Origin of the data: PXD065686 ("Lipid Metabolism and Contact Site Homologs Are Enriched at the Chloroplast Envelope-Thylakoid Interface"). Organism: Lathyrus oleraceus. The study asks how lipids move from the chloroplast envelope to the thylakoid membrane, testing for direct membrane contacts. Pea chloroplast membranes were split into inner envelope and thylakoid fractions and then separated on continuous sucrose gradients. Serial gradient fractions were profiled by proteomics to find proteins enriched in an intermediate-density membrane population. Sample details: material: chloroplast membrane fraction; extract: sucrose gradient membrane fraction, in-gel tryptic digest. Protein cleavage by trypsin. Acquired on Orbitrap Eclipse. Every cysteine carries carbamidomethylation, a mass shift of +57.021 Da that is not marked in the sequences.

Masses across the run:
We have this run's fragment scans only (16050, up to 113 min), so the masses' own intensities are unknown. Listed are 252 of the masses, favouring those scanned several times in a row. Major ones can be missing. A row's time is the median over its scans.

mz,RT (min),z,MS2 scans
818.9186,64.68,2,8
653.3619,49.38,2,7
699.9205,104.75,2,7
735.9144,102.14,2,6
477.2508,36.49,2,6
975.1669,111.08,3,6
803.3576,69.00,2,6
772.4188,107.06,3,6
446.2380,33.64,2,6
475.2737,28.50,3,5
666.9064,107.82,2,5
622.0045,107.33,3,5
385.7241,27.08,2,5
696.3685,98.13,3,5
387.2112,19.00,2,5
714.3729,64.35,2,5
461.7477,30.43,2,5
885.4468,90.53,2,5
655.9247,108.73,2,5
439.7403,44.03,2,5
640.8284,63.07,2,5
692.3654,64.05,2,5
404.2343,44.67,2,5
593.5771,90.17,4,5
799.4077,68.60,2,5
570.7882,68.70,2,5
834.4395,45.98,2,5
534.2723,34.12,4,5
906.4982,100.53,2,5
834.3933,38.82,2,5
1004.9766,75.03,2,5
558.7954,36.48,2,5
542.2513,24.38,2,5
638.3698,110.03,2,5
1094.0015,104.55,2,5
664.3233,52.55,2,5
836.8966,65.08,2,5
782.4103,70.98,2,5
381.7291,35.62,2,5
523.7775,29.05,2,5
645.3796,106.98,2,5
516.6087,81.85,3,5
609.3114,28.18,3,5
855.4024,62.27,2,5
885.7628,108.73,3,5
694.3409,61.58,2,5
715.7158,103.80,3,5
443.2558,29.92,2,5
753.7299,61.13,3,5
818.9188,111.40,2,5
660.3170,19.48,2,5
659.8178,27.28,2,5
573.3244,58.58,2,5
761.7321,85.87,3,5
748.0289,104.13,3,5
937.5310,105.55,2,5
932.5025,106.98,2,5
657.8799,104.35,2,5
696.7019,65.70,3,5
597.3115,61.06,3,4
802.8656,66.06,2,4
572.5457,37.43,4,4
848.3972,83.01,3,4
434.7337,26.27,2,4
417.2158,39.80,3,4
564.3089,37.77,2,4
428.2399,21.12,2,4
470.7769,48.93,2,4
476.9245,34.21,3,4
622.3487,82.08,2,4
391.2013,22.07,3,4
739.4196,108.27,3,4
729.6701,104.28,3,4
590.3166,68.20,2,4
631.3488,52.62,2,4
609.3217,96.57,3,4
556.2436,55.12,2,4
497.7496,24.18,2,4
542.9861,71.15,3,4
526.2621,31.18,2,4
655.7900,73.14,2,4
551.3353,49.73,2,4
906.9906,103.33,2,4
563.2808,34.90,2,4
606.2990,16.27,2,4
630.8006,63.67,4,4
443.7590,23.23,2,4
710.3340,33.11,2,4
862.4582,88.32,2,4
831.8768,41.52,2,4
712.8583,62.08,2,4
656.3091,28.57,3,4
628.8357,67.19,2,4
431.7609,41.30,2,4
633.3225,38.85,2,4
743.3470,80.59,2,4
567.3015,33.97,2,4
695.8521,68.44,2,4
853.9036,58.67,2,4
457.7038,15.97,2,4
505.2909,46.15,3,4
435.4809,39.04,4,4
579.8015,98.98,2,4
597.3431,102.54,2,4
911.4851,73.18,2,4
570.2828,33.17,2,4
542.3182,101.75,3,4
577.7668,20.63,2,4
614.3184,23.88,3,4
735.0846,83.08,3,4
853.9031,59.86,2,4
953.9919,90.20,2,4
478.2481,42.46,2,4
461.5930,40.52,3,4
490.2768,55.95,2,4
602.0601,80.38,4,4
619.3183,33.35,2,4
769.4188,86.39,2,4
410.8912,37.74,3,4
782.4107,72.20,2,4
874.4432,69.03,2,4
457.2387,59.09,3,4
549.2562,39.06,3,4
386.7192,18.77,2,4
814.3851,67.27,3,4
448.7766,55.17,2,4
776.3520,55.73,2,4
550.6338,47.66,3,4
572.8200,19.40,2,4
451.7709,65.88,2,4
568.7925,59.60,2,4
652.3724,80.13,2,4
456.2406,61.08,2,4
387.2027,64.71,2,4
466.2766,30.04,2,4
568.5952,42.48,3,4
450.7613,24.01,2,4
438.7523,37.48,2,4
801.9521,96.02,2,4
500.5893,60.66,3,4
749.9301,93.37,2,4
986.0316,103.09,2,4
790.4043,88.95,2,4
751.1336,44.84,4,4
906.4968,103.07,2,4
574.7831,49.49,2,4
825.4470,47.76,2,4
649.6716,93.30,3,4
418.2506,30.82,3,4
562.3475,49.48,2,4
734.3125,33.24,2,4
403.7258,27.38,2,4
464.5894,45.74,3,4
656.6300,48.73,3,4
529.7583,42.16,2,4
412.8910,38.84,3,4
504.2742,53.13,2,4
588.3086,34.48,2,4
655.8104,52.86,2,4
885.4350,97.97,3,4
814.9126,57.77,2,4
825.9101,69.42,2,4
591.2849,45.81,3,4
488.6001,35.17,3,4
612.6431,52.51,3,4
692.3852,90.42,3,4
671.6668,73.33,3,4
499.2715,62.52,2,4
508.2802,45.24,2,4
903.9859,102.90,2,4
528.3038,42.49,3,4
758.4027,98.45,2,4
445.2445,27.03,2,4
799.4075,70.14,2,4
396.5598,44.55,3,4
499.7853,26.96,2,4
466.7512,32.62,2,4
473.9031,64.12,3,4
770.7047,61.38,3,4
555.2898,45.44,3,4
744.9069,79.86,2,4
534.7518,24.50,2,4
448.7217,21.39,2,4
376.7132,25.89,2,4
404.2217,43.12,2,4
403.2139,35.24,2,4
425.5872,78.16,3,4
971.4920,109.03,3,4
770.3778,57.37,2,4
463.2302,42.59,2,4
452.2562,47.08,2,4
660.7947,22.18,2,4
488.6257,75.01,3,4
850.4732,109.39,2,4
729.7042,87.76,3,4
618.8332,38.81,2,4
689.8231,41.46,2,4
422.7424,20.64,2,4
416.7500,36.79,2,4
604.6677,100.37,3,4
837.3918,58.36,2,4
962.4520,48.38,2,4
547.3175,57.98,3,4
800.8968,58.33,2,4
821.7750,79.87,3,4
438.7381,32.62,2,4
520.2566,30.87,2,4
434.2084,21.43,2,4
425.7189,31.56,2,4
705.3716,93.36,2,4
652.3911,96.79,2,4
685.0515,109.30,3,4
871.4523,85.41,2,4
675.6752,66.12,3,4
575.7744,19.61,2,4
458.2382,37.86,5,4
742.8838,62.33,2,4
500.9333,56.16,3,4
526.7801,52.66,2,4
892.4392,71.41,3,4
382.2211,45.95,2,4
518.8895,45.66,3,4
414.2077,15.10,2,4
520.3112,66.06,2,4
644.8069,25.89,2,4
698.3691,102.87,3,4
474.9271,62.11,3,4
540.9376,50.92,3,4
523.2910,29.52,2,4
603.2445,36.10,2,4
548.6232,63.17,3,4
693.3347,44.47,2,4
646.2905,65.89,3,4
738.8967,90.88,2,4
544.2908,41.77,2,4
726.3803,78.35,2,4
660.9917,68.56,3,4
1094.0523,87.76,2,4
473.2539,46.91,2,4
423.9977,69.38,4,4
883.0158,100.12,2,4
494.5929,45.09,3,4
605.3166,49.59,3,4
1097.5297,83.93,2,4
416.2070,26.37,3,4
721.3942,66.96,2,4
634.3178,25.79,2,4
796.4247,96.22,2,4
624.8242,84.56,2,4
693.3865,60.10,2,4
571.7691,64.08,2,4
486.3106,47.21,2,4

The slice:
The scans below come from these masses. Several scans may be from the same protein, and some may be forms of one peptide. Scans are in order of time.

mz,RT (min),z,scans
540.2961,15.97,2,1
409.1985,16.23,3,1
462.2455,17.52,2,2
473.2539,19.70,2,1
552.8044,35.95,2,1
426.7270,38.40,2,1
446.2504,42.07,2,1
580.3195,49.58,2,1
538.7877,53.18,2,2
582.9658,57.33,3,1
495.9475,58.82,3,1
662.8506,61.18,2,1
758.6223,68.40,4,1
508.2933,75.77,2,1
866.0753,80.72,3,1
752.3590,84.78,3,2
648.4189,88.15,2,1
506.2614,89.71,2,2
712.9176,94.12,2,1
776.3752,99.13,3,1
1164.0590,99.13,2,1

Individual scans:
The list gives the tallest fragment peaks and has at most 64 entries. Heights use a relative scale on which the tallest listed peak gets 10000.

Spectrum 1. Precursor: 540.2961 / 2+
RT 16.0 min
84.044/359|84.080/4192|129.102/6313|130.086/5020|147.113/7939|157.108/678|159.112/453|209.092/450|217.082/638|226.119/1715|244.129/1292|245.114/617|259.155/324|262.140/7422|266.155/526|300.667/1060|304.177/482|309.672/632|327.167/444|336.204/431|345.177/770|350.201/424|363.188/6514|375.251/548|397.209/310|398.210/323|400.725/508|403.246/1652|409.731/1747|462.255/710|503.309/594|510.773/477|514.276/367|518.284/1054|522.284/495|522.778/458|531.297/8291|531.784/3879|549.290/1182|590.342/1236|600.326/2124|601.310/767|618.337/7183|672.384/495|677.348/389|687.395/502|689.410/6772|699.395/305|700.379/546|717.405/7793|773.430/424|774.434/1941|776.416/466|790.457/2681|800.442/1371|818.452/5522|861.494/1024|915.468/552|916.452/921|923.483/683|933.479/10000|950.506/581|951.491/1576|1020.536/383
Possible peptides:
1. RFVQSVTDK, probability 99%
Marked peaks: 84.044 (Q-NH3 immonium), 84.080 (K-NH3 immonium), 129.102 (y1-H2O+), 130.086 (y1-NH3+), 147.113 (y1+), 217.082 (int. TD), 244.129 (y2-H2O+), 245.114 (y2-NH3+), 262.140 (y2+), 266.155 (b4++), 300.667 (b5-H2O++), 304.177 (b2+), 309.672 (b5++), 345.177 (y3-H2O+), 350.201 (b6-H2O++), 363.188 (y3+), 375.251 (a3+), 400.725 (b7-H2O++), 403.246 (b3+), 409.731 (b7++), 462.255 (y4+), 514.276 (b4-NH3+), 531.784 (parent-NH3++), 549.290 (y5+), 590.342 (a5+), 600.326 (b5-H2O+), 601.310 (b5-NH3+), 618.337 (b5+), 677.348 (y6+), 689.410 (a6+), 699.395 (b6-H2O+), 700.379 (b6-NH3+), 717.405 (b6+), 776.416 (y7+), 790.457 (a7+), 800.442 (b7-H2O+), 818.452 (b7+), 915.468 (b8-H2O+), 916.452 (b8-NH3+), 923.483 (y8+), 933.479 (b8+)

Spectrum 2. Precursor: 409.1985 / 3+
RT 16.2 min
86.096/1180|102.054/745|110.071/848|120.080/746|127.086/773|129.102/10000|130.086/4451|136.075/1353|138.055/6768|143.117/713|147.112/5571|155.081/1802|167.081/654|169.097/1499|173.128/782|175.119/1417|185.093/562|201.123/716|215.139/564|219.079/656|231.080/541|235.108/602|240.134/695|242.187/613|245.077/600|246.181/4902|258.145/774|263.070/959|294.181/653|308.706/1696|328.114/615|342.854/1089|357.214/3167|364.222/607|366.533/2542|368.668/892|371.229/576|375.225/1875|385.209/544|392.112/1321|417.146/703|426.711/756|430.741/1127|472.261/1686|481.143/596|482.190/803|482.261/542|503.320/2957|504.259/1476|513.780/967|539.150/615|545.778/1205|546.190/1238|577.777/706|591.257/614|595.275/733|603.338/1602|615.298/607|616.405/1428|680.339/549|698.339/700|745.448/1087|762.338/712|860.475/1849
Possible peptides:
1. AM[+15.9949]M[+15.9949]DELKEVK, probability 99%
Marked peaks: 86.096 (L/I immonium), 102.054 (E immonium), 129.102 (y1-H2O+), 130.086 (y1-NH3+), 147.112 (y1+), 155.081 (b2-CH4SO+), 219.079 (b2+), 246.181 (y2+), 308.706 (y5++), 357.214 (y3-H2O+), 364.222 (y6-H2O++), 371.229 (int. ELK), 375.225 (y3+), 392.112 (int. M[+15.9949]DE), 417.146 (b4-CH4SO+), 430.741 (y7++), 472.261 (y8-CH4SO++), 481.143 (b4+), 482.190 (b8-NH3++), 503.320 (y4+), 504.259 (y8++), 539.150 (int. M[+15.9949]M[+15.9949]DE), 545.778 (y9-CH4SO++), 546.190 (b5-CH4SO+), 577.777 (y9++), 616.405 (y5+), 745.448 (y6+), 860.475 (y7+)

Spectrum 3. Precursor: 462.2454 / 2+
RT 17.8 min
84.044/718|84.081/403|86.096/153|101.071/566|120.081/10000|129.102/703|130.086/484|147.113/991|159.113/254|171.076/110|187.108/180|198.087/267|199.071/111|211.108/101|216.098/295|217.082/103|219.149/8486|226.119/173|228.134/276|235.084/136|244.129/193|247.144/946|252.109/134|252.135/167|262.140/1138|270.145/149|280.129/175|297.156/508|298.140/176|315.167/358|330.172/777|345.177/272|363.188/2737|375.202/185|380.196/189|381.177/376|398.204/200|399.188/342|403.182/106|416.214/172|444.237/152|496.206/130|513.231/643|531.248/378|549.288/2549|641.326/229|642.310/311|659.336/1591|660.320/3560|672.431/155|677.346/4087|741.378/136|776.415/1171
Compared with scan 1, this peptide measures about 156.10 Da lighter. Recurring here: that scan's y1+, y2+, y3+, y5+, y6+ and y7+. Moved by the same mass: scan 1's b3+ to 247.144 (b2+ here).
Possible peptides:
1. FVQSVTDK, probability 99%
Marked peaks: 84.044 (Q-NH3 immonium), 84.081 (K-NH3 immonium), 101.071 (Q immonium), 120.081 (F immonium), 129.102 (y1-H2O+), 130.086 (y1-NH3+), 147.113 (y1+), 159.113 (int. SV-CO), 187.108 (int. SV), 198.087 (int. QS-H2O), 199.071 (int. TD-H2O), 216.098 (int. QS), 217.082 (int. TD), 219.149 (a2+), 228.134 (int. VQ), 244.129 (y2-H2O+), 247.144 (b2+), 262.140 (y2+), 297.156 (int. VQS-H2O), 315.167 (int. VQS), 330.172 (y6-H2O++), 345.177 (y3-H2O+), 363.188 (y3+), 375.202 (b3+), 380.196 (y7-NH3++), 403.182 (int. SVTD), 416.214 (int. QSVT), 549.288 (y5+), 659.336 (y6-H2O+), 660.320 (y6-NH3+), 677.346 (y6+), 776.415 (y7+)

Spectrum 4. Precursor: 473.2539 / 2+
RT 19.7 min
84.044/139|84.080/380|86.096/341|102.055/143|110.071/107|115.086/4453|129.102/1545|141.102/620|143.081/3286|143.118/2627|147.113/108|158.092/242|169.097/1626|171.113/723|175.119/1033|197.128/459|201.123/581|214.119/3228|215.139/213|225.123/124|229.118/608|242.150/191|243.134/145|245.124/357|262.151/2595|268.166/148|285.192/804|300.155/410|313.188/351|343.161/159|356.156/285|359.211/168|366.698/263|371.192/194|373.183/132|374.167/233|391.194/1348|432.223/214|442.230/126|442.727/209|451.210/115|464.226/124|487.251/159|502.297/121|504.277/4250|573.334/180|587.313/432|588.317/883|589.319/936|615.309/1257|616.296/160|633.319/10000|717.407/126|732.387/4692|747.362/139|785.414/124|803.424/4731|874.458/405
Possible peptides:
1. AAAVEIESR, probability 99%
Marked peaks: 84.044 (E-H2O immonium), 86.096 (L/I immonium), 102.055 (E immonium), 115.086 (a2+), 143.081 (b2+), 143.118 (int. AV-CO), 158.092 (y1-NH3+), 171.113 (int. AV), 175.119 (y1+), 201.123 (int. VE-CO), 214.119 (b3+), 215.139 (int. EI-CO), 225.123 (int. EI-H2O), 229.118 (int. VE), 242.150 (int. AAV), 243.134 (int. EI), 245.124 (y2-NH3+), 262.151 (y2+), 285.192 (a4+), 300.155 (int. AVE), 313.188 (b4+), 366.698 (y6++), 371.192 (int. AAVE), 373.183 (y3-H2O+), 374.167 (y3-NH3+), 391.194 (y3+), 442.230 (b5+), 487.251 (y4-NH3+), 504.277 (y4+), 615.309 (y5-H2O+), 616.296 (y5-NH3+), 633.319 (y5+), 732.387 (y6+), 785.414 (y7-H2O+), 803.424 (y7+), 874.458 (y8+)

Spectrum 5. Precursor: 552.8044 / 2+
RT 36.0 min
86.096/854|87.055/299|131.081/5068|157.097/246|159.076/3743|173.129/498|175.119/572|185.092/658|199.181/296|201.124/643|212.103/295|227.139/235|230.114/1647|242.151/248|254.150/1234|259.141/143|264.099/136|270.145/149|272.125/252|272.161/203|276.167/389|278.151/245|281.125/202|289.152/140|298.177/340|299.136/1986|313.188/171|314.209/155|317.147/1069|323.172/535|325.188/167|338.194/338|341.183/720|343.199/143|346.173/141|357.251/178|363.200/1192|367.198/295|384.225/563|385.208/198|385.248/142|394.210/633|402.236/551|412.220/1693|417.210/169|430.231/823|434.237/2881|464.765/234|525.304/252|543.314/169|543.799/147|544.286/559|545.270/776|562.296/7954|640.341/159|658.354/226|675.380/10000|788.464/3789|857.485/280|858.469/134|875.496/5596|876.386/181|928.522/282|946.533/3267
Possible peptides:
1. SAASLIQASTR, probability 99%
Marked peaks: 86.096 (L/I immonium), 131.081 (a2+), 159.076 (b2+), 173.129 (int. SL-CO), 175.119 (y1+), 201.124 (int. SL), 212.103 (b3-H2O+), 230.114 (b3+), 242.151 (int. IQ), 254.150 (int. ASL-H2O), 259.141 (y2-NH3+), 272.161 (int. ASL), 276.167 (y2+), 289.152 (a4+), 299.136 (b4-H2O+), 313.188 (int. IQA), 314.209 (int. SLI), 317.147 (b4+), 338.194 (y6++), 343.199 (int. AASL), 346.173 (y3-NH3+), 363.200 (y3+), 385.248 (int. ASLI), 402.236 (a5+), 412.220 (b5-H2O+), 417.210 (y4-NH3+), 430.231 (b5+), 434.237 (y4+), 464.765 (y9-H2O++), 525.304 (b6-H2O+), 543.314 (b6+), 543.799 (parent-H2O++), 545.270 (y5-NH3+), 562.296 (y5+), 658.354 (y6-NH3+), 675.380 (y6+), 788.464 (y7+), 857.485 (y8-H2O+), 858.469 (y8-NH3+), 875.496 (y8+), 928.522 (y9-H2O+), 946.533 (y9+)

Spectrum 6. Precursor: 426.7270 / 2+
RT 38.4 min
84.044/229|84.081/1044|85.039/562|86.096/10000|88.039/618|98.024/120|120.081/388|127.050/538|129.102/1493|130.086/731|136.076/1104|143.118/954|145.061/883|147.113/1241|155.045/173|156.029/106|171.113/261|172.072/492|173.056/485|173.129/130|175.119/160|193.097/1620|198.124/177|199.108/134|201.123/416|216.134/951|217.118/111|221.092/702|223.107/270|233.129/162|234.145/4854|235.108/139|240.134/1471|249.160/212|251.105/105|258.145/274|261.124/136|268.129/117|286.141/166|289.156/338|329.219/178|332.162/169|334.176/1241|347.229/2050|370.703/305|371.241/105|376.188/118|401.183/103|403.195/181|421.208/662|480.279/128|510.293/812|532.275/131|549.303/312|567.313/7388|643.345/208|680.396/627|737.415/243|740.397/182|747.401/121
Possible peptides:
1. DGIGYLSK, probability 99%
Marked peaks: 84.081 (K-NH3 immonium), 86.096 (L/I immonium), 88.039 (a1+), 129.102 (y1-H2O+), 130.086 (y1-NH3+), 136.076 (Y immonium), 143.118 (int. GI-CO), 145.061 (a2+), 147.113 (y1+), 155.045 (b2-H2O+), 171.113 (int. GI), 173.056 (b2+), 173.129 (int. LS-CO), 193.097 (int. GY-CO), 201.123 (int. LS), 216.134 (y2-H2O+), 217.118 (y2-NH3+), 221.092 (int. GY), 234.145 (y2+), 258.145 (a3+), 268.129 (b3-H2O+), 286.141 (b3+), 329.219 (y3-H2O+), 334.176 (int. IGY), 347.229 (y3+), 421.208 (int. GYLS), 510.293 (y4+), 549.303 (y5-H2O+), 567.313 (y5+), 680.396 (y6+), 737.415 (y7+)

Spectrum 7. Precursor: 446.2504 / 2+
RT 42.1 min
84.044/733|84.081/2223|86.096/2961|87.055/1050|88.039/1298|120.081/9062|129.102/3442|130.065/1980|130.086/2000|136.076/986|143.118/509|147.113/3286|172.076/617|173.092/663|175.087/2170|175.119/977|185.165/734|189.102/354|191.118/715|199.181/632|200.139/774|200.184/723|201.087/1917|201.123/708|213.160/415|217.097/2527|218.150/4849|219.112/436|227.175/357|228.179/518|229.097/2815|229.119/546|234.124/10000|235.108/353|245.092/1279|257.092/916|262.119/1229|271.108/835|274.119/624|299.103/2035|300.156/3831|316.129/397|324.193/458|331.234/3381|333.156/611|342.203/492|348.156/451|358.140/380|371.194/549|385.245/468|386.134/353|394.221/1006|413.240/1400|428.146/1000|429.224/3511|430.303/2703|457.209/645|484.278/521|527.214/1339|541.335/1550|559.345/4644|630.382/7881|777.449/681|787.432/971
Possible peptides:
1. NFAEVIAK, probability 99%
Marked peaks: 84.044 (E-H2O immonium), 84.081 (K-NH3 immonium), 86.096 (L/I immonium), 87.055 (a1+), 120.081 (F immonium), 129.102 (y1-H2O+), 130.086 (y1-NH3+), 147.113 (y1+), 173.092 (int. AE-CO), 185.165 (int. VI-CO), 191.118 (int. FA-CO), 200.139 (y2-H2O+), 201.087 (int. AE), 201.123 (y2-NH3+), 213.160 (int. VI), 218.150 (y2+), 219.112 (int. FA), 229.119 (int. EV), 234.124 (a2+), 245.092 (b2-NH3+), 262.119 (b2+), 300.156 (int. AEV), 316.129 (b3-NH3+), 324.193 (int. EVI-H2O), 331.234 (y3+), 333.156 (b3+), 342.203 (int. EVI), 348.156 (int. FAE), 413.240 (int. AEVI), 430.303 (y4+), 541.335 (y5-H2O+), 559.345 (y5+), 630.382 (y6+), 777.449 (y7+)

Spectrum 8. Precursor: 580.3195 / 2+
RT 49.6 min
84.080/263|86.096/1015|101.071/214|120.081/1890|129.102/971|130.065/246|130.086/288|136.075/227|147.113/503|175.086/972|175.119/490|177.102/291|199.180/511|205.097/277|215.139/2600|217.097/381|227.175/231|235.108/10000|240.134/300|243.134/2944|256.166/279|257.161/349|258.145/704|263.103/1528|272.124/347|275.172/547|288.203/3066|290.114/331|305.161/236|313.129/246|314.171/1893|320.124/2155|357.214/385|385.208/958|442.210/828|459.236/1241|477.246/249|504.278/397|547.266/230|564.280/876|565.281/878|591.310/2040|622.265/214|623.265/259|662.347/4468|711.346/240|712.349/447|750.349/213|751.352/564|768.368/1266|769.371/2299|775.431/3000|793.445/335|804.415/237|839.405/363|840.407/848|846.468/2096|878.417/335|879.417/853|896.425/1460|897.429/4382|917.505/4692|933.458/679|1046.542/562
Possible peptides:
1. LEAALASTDIR, probability 99%
Marked peaks: 86.096 (L/I immonium), 175.119 (y1+), 215.139 (a2+), 243.134 (b2+), 256.166 (int. AAL), 272.124 (int. EAA), 288.203 (y2+), 314.171 (b3+), 357.214 (a4+), 385.208 (b4+), 504.278 (y4+), 591.310 (y5+), 662.347 (y6+), 775.431 (y7+), 846.468 (y8+), 917.505 (y9+), 1046.542 (y10+)

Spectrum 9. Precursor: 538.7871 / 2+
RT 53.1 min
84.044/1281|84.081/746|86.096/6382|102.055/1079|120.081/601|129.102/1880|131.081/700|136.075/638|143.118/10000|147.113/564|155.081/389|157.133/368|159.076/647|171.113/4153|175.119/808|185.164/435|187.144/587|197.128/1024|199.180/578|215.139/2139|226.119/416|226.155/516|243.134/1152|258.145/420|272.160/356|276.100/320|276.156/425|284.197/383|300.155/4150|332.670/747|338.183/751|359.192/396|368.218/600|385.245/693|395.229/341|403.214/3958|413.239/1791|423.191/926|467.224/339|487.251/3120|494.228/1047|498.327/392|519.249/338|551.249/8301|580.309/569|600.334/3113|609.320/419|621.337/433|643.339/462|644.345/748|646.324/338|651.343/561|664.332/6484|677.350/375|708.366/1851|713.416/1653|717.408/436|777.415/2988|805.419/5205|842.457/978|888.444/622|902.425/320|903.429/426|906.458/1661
Possible peptides:
1. GLEILGAM[+15.9949]EK, probability 99%
Marked peaks: 84.044 (E-H2O immonium), 84.081 (K-NH3 immonium), 86.096 (L/I immonium), 102.055 (E immonium), 129.102 (y1-H2O+), 143.118 (a2+), 147.113 (y1+), 171.113 (b2+), 215.139 (int. LE-CO), 243.134 (int. LE), 258.145 (y2-H2O+), 272.160 (a3+), 276.100 (int. GAM[+15.9949]), 276.156 (y2+), 284.197 (int. ILG), 300.155 (b3+), 332.670 (y6++), 359.192 (y3-CH4SO+), 385.245 (a4+), 395.229 (b4-H2O+), 413.239 (b4+), 423.191 (y3+), 487.251 (y5-CH4SO+), 494.228 (y4+), 551.249 (y5+), 600.334 (y6-CH4SO+), 646.324 (y6-H2O+), 664.332 (y6+), 713.416 (y7-CH4SO+), 777.415 (y7+), 842.457 (y8-CH4SO+), 888.444 (y8-H2O+), 906.458 (y8+)

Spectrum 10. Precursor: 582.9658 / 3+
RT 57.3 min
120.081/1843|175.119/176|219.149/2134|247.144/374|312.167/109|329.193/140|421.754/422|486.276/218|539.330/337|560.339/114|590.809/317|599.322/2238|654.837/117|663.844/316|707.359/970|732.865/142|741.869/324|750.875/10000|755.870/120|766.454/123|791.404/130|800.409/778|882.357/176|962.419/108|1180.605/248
Possible peptides:
1. FVSSEPEEFRPLPGR, probability 99%
Marked peaks: 120.081 (F immonium), 175.119 (y1+), 219.149 (a2+), 247.144 (b2+), 312.167 (y3-NH3+), 329.193 (y3+), 421.754 (y7++), 486.276 (y8++), 539.330 (y5+), 590.809 (y10-NH3++), 599.322 (y10++), 654.837 (y11-H2O++), 663.844 (y11++), 707.359 (y12++), 741.869 (y13-H2O++), 750.875 (y13++), 791.404 (y14-H2O++), 800.409 (y14++), 1180.605 (y10-NH3+)

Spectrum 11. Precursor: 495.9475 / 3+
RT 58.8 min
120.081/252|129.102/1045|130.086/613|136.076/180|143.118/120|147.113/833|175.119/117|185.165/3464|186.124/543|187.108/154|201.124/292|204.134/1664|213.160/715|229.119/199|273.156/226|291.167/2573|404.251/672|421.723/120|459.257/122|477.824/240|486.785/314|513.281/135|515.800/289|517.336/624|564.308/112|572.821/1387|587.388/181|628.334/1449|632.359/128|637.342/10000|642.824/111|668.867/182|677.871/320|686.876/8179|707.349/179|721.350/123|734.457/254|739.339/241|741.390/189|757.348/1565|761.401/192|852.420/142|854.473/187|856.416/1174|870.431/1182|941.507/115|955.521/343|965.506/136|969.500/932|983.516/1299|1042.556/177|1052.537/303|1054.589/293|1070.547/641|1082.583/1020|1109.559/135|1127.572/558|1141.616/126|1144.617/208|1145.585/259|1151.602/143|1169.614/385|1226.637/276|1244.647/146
Possible peptides:
1. IVENLREDILSGK, probability 99%
Marked peaks: 129.102 (y1-H2O+), 130.086 (y1-NH3+), 147.113 (y1+), 185.165 (a2+), 186.124 (y2-H2O+), 187.108 (y2-NH3+), 201.124 (int. LS), 204.134 (y2+), 213.160 (b2+), 229.119 (int. VE), 273.156 (y3-H2O+), 291.167 (y3+), 404.251 (y4+), 459.257 (y8++), 513.281 (int. ENLR), 515.800 (y9++), 517.336 (y5+), 564.308 (y10-NH3++), 572.821 (y10++), 628.334 (y11-H2O++), 632.359 (y6+), 637.342 (y11++), 677.871 (y12-H2O++), 686.876 (y12++), 761.401 (y7+), 854.473 (b7+), 941.507 (a8+), 969.500 (b8+), 1054.589 (a9+), 1082.583 (b9+)

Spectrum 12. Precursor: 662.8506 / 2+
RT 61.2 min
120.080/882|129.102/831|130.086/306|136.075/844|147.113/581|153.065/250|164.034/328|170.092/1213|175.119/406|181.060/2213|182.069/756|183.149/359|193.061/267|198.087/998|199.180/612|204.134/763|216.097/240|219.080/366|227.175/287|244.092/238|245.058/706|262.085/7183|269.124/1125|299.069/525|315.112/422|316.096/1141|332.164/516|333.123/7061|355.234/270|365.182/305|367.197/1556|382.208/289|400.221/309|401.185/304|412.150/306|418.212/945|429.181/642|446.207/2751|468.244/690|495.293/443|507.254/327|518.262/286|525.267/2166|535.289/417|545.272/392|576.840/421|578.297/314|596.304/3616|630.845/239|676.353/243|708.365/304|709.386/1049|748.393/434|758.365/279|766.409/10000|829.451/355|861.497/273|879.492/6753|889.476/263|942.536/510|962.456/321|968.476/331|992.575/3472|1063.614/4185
Possible peptides:
1. NM[+15.9949]ALIGIAGTYGK, probability 99%
Marked peaks: 129.102 (y1-H2O+), 130.086 (y1-NH3+), 136.075 (Y immonium), 147.113 (y1+), 198.087 (b2-CH4SO+), 199.180 (int. LI-CO), 204.134 (y2+), 219.080 (int. M[+15.9949]A), 227.175 (int. LI), 245.058 (b2-NH3+), 262.085 (b2+), 269.124 (b3-CH4SO+), 315.112 (b3-H2O+), 316.096 (b3-NH3+), 332.164 (int. M[+15.9949]AL), 333.123 (b3+), 355.234 (int. ALIG), 367.197 (y3+), 382.208 (b4-CH4SO+), 418.212 (a4+), 429.181 (b4-NH3+), 446.207 (b4+), 468.244 (y4+), 495.293 (b5-CH4SO+), 507.254 (y5-H2O+), 525.267 (y5+), 578.297 (y6-H2O+), 596.304 (y6+), 709.386 (y7+), 748.393 (y8-H2O+), 766.409 (y8+), 879.492 (y9+), 992.575 (y10+), 1063.614 (y11+)

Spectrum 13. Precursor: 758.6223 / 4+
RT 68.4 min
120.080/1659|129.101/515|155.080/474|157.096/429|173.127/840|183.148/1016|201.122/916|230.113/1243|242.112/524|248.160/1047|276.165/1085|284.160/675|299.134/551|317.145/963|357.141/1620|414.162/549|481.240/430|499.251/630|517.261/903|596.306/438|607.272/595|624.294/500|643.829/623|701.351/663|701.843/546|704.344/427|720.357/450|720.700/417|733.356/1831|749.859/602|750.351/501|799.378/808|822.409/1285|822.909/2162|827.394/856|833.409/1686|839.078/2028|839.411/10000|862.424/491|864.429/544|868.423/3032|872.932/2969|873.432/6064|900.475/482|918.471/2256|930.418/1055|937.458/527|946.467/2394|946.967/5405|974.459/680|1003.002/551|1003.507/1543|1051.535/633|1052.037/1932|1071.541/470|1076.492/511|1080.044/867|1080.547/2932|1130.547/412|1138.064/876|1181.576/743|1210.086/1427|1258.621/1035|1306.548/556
Possible peptides:
1. LSTQSPGSDGPLFTELDRPN[+0.9840]GKPCVETK, probability 98%
Marked peaks: 120.080 (F immonium), 129.101 (y1-H2O+), 173.127 (a2+), 201.122 (b2+), 242.112 (int. SPG), 248.160 (y2+), 284.160 (b3-H2O+), 299.134 (int. STQ-H2O), 317.145 (int. STQ), 357.141 (int. PGSD), 414.162 (int. PGSDG), 499.251 (b5-H2O+), 517.261 (b5+), 596.306 (b6-H2O+), 643.829 (y11++), 701.351 (y12++), 720.357 (y19+++), 733.356 (y6+), 822.409 (y14++), 822.909 (y14++ isotope), 839.078 (y23+++), 864.429 (y15-NH3++), 872.932 (y15++), 873.432 (y15++ isotope), 918.471 (y8+), 930.418 (b10+), 937.458 (y16-H2O++), 946.467 (y16++), 1003.002 (y17++), 1051.535 (y18++), 1071.541 (y19-NH3++), 1080.044 (y19++), 1130.547 (y10+)

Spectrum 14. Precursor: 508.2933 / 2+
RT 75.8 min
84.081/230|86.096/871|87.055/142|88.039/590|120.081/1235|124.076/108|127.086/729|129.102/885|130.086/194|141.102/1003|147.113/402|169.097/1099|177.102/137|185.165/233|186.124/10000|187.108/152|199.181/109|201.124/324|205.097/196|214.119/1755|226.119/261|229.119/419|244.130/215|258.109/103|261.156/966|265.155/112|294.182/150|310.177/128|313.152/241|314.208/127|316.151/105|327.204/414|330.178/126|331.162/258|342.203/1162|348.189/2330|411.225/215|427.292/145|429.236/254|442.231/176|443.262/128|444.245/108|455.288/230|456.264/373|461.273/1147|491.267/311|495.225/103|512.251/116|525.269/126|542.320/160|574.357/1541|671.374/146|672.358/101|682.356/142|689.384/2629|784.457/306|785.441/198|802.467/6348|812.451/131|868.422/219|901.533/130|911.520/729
Possible peptides:
1. NVLDLLSNK, probability 99%
Marked peaks: 84.081 (K-NH3 immonium), 86.096 (L/I immonium), 87.055 (a1+), 88.039 (D immonium), 129.102 (y1-H2O+), 130.086 (y1-NH3+), 147.113 (y1+), 186.124 (a2+), 201.124 (int. LS), 214.119 (b2+), 229.119 (int. LD), 244.130 (y2-NH3+), 261.156 (y2+), 310.177 (b3-NH3+), 314.208 (int. LLS), 327.204 (b3+), 330.178 (y3-H2O+), 331.162 (y3-NH3+), 342.203 (int. LDL), 348.189 (y3+), 429.236 (int. DLLS), 442.231 (b4+), 443.262 (y4-H2O+), 444.245 (y4-NH3+), 455.288 (int. LDLL), 461.273 (y4+), 574.357 (y5+), 671.374 (y6-H2O+), 672.358 (y6-NH3+), 689.384 (y6+), 784.457 (y7-H2O+), 785.441 (y7-NH3+), 802.467 (y7+), 901.533 (y8+)

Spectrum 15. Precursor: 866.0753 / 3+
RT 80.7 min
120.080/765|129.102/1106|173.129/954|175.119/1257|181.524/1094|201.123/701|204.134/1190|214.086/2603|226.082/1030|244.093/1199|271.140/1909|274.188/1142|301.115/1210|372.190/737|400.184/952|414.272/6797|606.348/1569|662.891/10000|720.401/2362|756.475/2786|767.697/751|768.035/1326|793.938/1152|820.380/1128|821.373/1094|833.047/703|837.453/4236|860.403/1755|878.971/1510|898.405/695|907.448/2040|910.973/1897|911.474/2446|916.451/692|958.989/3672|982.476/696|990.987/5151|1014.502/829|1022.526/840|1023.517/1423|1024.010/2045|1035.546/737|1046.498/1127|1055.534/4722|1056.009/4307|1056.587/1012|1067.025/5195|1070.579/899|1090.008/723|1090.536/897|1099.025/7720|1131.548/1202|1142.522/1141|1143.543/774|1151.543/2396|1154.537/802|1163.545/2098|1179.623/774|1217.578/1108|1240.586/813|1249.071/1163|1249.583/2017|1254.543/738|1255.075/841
Possible peptides:
1. VGNESECM[+15.9949]SFDLRPSDAINIAVR, probability 99%
Marked peaks: 120.080 (F immonium), 129.102 (a2+), 175.119 (y1+), 226.082 (int. NE-H2O), 244.093 (int. NE), 271.140 (b3+), 274.188 (y2+), 301.115 (int. GNE), 372.190 (a4+), 400.184 (b4+), 606.348 (y11++), 662.891 (y12++), 720.401 (y13++), 756.475 (y7+), 793.938 (y14++), 837.453 (y15++), 860.403 (parent-NH3+++), 878.971 (y16-CH4SO++), 910.973 (y16++), 911.474 (y16++ isotope), 958.989 (y17-CH4SO++), 982.476 (y17-NH3++), 990.987 (y17++), 1046.498 (y18-H2O++), 1067.025 (y19-CH4SO++), 1099.025 (y19++), 1131.548 (y20-CH4SO++), 1154.537 (y20-H2O++), 1163.545 (y20++), 1249.071 (y22++), 1249.583 (y22++ isotope)

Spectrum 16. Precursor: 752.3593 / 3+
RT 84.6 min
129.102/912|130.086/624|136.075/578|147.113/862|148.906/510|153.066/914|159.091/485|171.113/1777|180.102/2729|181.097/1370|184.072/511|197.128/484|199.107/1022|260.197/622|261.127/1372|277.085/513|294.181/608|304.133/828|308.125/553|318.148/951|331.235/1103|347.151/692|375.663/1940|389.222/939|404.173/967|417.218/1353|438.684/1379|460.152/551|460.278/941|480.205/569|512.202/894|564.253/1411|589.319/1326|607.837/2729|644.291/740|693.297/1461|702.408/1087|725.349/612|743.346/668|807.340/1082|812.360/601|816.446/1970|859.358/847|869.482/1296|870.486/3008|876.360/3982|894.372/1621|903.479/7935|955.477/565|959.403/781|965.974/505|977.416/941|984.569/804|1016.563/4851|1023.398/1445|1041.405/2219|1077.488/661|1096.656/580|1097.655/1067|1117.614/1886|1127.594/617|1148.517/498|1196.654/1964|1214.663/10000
Possible peptides:
1. LMGVM[+31.9898]EGGSM[+15.9949]PTLSNLEEALK, probability 60%
2. LM[+31.9898]GVMEGGSM[+15.9949]PTLSNLEEALK, probability 30%
The site of the modification is ambiguous.
Marked peaks for the leading candidate: 129.102 (y1-H2O+), 130.086 (y1-NH3+), 147.113 (y1+), 171.113 (int. PT-CO), 181.097 (int. PT-H2O), 199.107 (int. PT), 260.197 (y2+), 331.235 (y3+), 460.278 (y4+), 564.253 (b5+), 589.319 (y5+), 607.837 (y11++), 693.297 (b6+), 702.408 (y6+), 807.340 (b8+), 816.446 (y7+), 876.360 (b9-H2O+), 894.372 (b9+), 903.479 (y8+), 977.416 (b10-CH4SO+), 1016.563 (y9+), 1023.398 (b10-H2O+), 1041.405 (b10+), 1117.614 (y10+), 1196.654 (y11-H2O+), 1214.663 (y11+)

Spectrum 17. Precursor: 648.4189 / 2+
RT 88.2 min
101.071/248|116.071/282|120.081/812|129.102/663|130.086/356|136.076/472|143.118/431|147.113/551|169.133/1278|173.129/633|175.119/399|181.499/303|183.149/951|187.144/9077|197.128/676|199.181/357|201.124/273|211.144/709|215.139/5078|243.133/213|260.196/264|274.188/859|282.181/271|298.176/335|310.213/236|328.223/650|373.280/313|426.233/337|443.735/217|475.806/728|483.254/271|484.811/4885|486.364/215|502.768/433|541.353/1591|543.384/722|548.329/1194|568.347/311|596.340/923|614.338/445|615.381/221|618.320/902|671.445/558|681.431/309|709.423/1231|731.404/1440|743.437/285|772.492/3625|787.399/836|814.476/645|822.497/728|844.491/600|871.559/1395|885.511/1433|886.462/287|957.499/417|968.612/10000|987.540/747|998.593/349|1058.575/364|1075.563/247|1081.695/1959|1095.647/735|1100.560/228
Possible peptides:
1. TILPVTQGLLLK, probability 99%
Marked peaks: 101.071 (Q immonium), 129.102 (y1-H2O+), 130.086 (y1-NH3+), 147.113 (y1+), 173.129 (int. VT-CO), 183.149 (int. LP-CO), 187.144 (a2+), 197.128 (b2-H2O+), 201.124 (int. VT), 211.144 (int. LP), 215.139 (b2+), 260.196 (y2+), 298.176 (int. PVT), 310.213 (b3-H2O+), 328.223 (b3+), 373.280 (y3+), 426.233 (int. PVTQ), 475.806 (y9-H2O++), 483.254 (int. PVTQG), 484.811 (y9++), 486.364 (y4+), 541.353 (y10++), 543.384 (y5+), 596.340 (int. PVTQGL), 671.445 (y6+), 772.492 (y7+), 871.559 (y8+), 968.612 (y9+), 1081.695 (y10+)

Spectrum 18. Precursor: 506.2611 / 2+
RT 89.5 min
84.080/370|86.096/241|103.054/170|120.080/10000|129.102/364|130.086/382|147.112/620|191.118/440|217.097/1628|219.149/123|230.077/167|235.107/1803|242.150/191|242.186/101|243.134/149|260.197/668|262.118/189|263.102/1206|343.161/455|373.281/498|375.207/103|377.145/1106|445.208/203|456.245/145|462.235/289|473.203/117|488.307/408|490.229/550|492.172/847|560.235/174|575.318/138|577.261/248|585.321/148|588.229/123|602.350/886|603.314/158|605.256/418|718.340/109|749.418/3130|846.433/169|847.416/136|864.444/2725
Possible peptides:
1. FDFNDLLK, probability 99%
Marked peaks: 84.080 (K-NH3 immonium), 86.096 (L/I immonium), 120.080 (F immonium), 129.102 (y1-H2O+), 130.086 (y1-NH3+), 147.112 (y1+), 230.077 (int. ND), 235.107 (a2+), 242.186 (y2-H2O+), 260.197 (y2+), 262.118 (int. FN), 263.102 (b2+), 343.161 (int. NDL), 373.281 (y3+), 377.145 (int. DFN), 456.245 (int. NDLL), 488.307 (y4+), 490.229 (int. FNDL), 492.172 (int. DFND), 585.321 (y5-NH3+), 602.350 (y5+), 749.418 (y6+), 846.433 (y7-H2O+), 847.416 (y7-NH3+), 864.444 (y7+)

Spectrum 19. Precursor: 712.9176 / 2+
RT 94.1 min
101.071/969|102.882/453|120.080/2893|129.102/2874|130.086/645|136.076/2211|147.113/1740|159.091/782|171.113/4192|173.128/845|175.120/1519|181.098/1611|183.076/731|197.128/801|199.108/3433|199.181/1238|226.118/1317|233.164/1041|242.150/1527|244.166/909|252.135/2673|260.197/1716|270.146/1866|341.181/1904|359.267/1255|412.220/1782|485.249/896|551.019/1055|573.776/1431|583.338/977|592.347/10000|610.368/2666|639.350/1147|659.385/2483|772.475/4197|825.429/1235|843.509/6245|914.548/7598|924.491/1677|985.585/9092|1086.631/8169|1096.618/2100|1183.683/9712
Possible peptides:
1. GAIPTAAAINWVLK, probability 99%
Marked peaks: 101.071 (a2+), 129.102 (y1-H2O+), 130.086 (y1-NH3+), 147.113 (y1+), 159.091 (W immonium), 171.113 (int. PT-CO), 181.098 (int. PT-H2O), 199.108 (int. PT), 242.150 (b3+), 252.135 (int. PTA-H2O), 260.197 (y2+), 270.146 (int. PTA), 341.181 (int. PTAA), 359.267 (y3+), 412.220 (int. PTAAA), 485.249 (int. AINW), 583.338 (y11-H2O++), 592.347 (y11++), 659.385 (y5+), 772.475 (y6+), 843.509 (y7+), 914.548 (y8+), 985.585 (y9+), 1086.631 (y10+), 1183.683 (y11+)

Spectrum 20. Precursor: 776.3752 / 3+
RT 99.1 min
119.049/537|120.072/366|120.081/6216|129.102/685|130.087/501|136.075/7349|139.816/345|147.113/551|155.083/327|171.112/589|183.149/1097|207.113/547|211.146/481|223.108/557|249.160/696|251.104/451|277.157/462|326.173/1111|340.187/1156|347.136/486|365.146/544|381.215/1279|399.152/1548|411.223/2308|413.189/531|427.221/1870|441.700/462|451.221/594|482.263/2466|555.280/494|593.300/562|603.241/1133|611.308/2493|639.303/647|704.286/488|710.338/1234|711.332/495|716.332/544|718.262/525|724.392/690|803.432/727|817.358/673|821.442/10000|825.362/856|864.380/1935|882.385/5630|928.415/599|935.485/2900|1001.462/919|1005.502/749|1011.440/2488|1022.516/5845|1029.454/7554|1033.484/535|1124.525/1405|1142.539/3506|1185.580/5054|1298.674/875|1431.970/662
Possible peptides:
1. TPLDPDADGFIYSNPIETSFK, probability 98%
Marked peaks: 120.081 (F immonium), 129.102 (y1-H2O+), 130.087 (y1-NH3+), 136.075 (Y immonium), 147.113 (y1+), 171.112 (a2+), 183.149 (int. PL-CO), 211.146 (int. PL), 223.108 (int. YS-CO), 251.104 (int. YS), 277.157 (y2-NH3+), 326.173 (int. PLD), 340.187 (int. PIE), 347.136 (int. YSN-H2O), 365.146 (int. YSN), 381.215 (y3+), 399.152 (int. DPDA), 411.223 (y7++), 427.221 (b4+), 482.263 (y4+), 593.300 (y10++), 603.241 (int. PDADGF), 611.308 (y5+), 639.303 (b6+), 710.338 (b7+), 724.392 (y6+), 803.432 (y7-H2O+), 821.442 (y7+), 825.362 (b8+), 864.380 (b9-H2O+), 882.385 (b9+), 935.485 (y8+), 1001.462 (a10+), 1005.502 (y9-NH3+), 1011.440 (b10-H2O+), 1022.516 (y9+), 1029.454 (b10+), 1124.525 (b11-H2O+), 1142.539 (b11+), 1185.580 (y10+), 1298.674 (y11+)

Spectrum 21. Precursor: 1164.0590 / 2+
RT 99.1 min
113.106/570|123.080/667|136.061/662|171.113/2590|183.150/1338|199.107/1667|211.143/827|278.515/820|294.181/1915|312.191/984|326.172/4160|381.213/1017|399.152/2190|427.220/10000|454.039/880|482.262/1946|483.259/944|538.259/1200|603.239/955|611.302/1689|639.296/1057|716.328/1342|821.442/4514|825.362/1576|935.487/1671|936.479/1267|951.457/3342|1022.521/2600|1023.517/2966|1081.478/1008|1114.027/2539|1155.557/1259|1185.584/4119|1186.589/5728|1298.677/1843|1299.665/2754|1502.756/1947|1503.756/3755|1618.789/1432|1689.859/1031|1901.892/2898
Same neutral mass as scan 20, at another charge and at about the same time. Recurring here: scan 20's y3+, y4+, y5+, y7+, y8+, y9+, y10+ and y11+.
Possible peptides:
1. TPLDPDADGFIYSNPIETSFK, probability 99%
Marked peaks: 171.113 (a2+), 183.150 (int. PL-CO), 199.107 (b2+), 211.143 (int. PL), 294.181 (y2+), 312.191 (b3+), 326.172 (int. PLD), 381.213 (y3+), 399.152 (int. DPDA), 427.220 (b4+), 482.262 (y4+), 603.239 (int. PDADGF), 611.302 (y5+), 639.296 (b6+), 821.442 (y7+), 825.362 (b8+), 935.487 (y8+), 1022.521 (y9+), 1023.517 (y9+ isotope), 1155.557 (parent-NH3++), 1185.584 (y10+), 1186.589 (y10+ isotope), 1298.677 (y11+), 1502.756 (y13+)

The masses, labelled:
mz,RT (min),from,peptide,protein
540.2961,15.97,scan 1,RFVQSVTDK,signal-recognition-particle GTPase (A0A9D4XQV9)
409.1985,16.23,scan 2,AM[+15.9949]M[+15.9949]DELKEVK,signal-recognition-particle GTPase (A0A9D4XQV9)
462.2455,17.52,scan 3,FVQSVTDK,signal-recognition-particle GTPase (A0A9D4XQV9)
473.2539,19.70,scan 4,AAAVEIESR,Protein root UVB sensitive 1 (A0A9D5B7H6)
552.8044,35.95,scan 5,SAASLIQASTR,Protein root UVB sensitive 1 (A0A9D5B7H6)
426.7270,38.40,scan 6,DGIGYLSK,Protein root UVB sensitive 1 (A0A9D5B7H6)
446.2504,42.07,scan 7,NFAEVIAK,Protein root UVB sensitive 1 (A0A9D5B7H6)
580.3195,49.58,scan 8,LEAALASTDIR,Malonyl-CoA:ACP transacylase (MAT) domain-containing protein (A0A9D4WU58)
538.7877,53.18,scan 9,GLEILGAM[+15.9949]EK,SAP domain-containing protein (A0A9D4WAX2)
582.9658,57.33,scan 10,FVSSEPEEFRPLPGR,Phosphotransferase (A0A9D4YPW2)
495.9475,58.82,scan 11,IVENLREDILSGK,SRP54-type proteins GTP-binding domain-containing protein (A0A9D5ARC7)
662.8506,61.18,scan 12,NM[+15.9949]ALIGIAGTYGK,"UDP-N-acetylmuramoyl-L-alanyl-D-glutamate--2,6-diaminopimelate ligase MurE homolog, chloroplastic (A0A9D4ZSV2)"
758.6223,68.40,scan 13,LSTQSPGSDGPLFTELDRPN[+0.9840]GKPCVETK,Bifunctional nuclease 1 (A0A9D5ACI1)
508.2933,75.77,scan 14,NVLDLLSNK,SRP54-type proteins GTP-binding domain-containing protein (A0A9D5ARC7)
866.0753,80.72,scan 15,VGNESECM[+15.9949]SFDLRPSDAINIAVR,Bifunctional nuclease 1 (A0A9D5ACI1)
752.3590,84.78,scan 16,LMGVM[+31.9898]EGGSM[+15.9949]PTLSNLEEALK (site uncertain),signal-recognition-particle GTPase (A0A9D4XQV9)
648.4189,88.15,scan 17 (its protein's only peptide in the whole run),TILPVTQGLLLK,OEP40 (rests on one peptide)
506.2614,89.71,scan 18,FDFNDLLK,signal-recognition-particle GTPase (A0A9D4XQV9)
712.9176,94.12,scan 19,GAIPTAAAINWVLK,Protein root UVB sensitive 1 (A0A9D5B7H6)
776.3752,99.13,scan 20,TPLDPDADGFIYSNPIETSFK,SAP domain-containing protein (A0A9D4WAX2)
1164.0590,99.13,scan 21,TPLDPDADGFIYSNPIETSFK,SAP domain-containing protein (A0A9D4WAX2)

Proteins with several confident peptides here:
- Scans 1, 2, 3, 16 and 18: 5 peptides of signal-recognition-particle GTPase (KIW84_031312, A0A9D4XQV9). These scans cover residues 121-129, 270-279, 398-405 and 500-520 of its 561 residues.
- Scans 4, 5, 6, 7 and 19: 5 peptides of Protein root UVB sensitive 1 (KIW84_024254, A0A9D5B7H6). These scans cover residues 239-260, 314-324, 336-343 and 456-464 of its 592 residues.
- Scans 9, 20 and 21: 2 peptides of SAP domain-containing protein (KIW84_063823, A0A9D4WAX2). These scans cover residues 146-155 and 442-462 of its 885 residues.
- Scans 11 and 14: 2 peptides of SRP54-type proteins GTP-binding domain-containing protein (KIW84_045153, A0A9D5ARC7). These scans cover residues 118-130 and 144-152 of its 367 residues.
- Scans 13 and 15: 2 peptides of Bifunctional nuclease 1 (KIW84_050521, A0A9D5ACI1). These scans cover residues 209-231 and 256-283 of its 326 residues.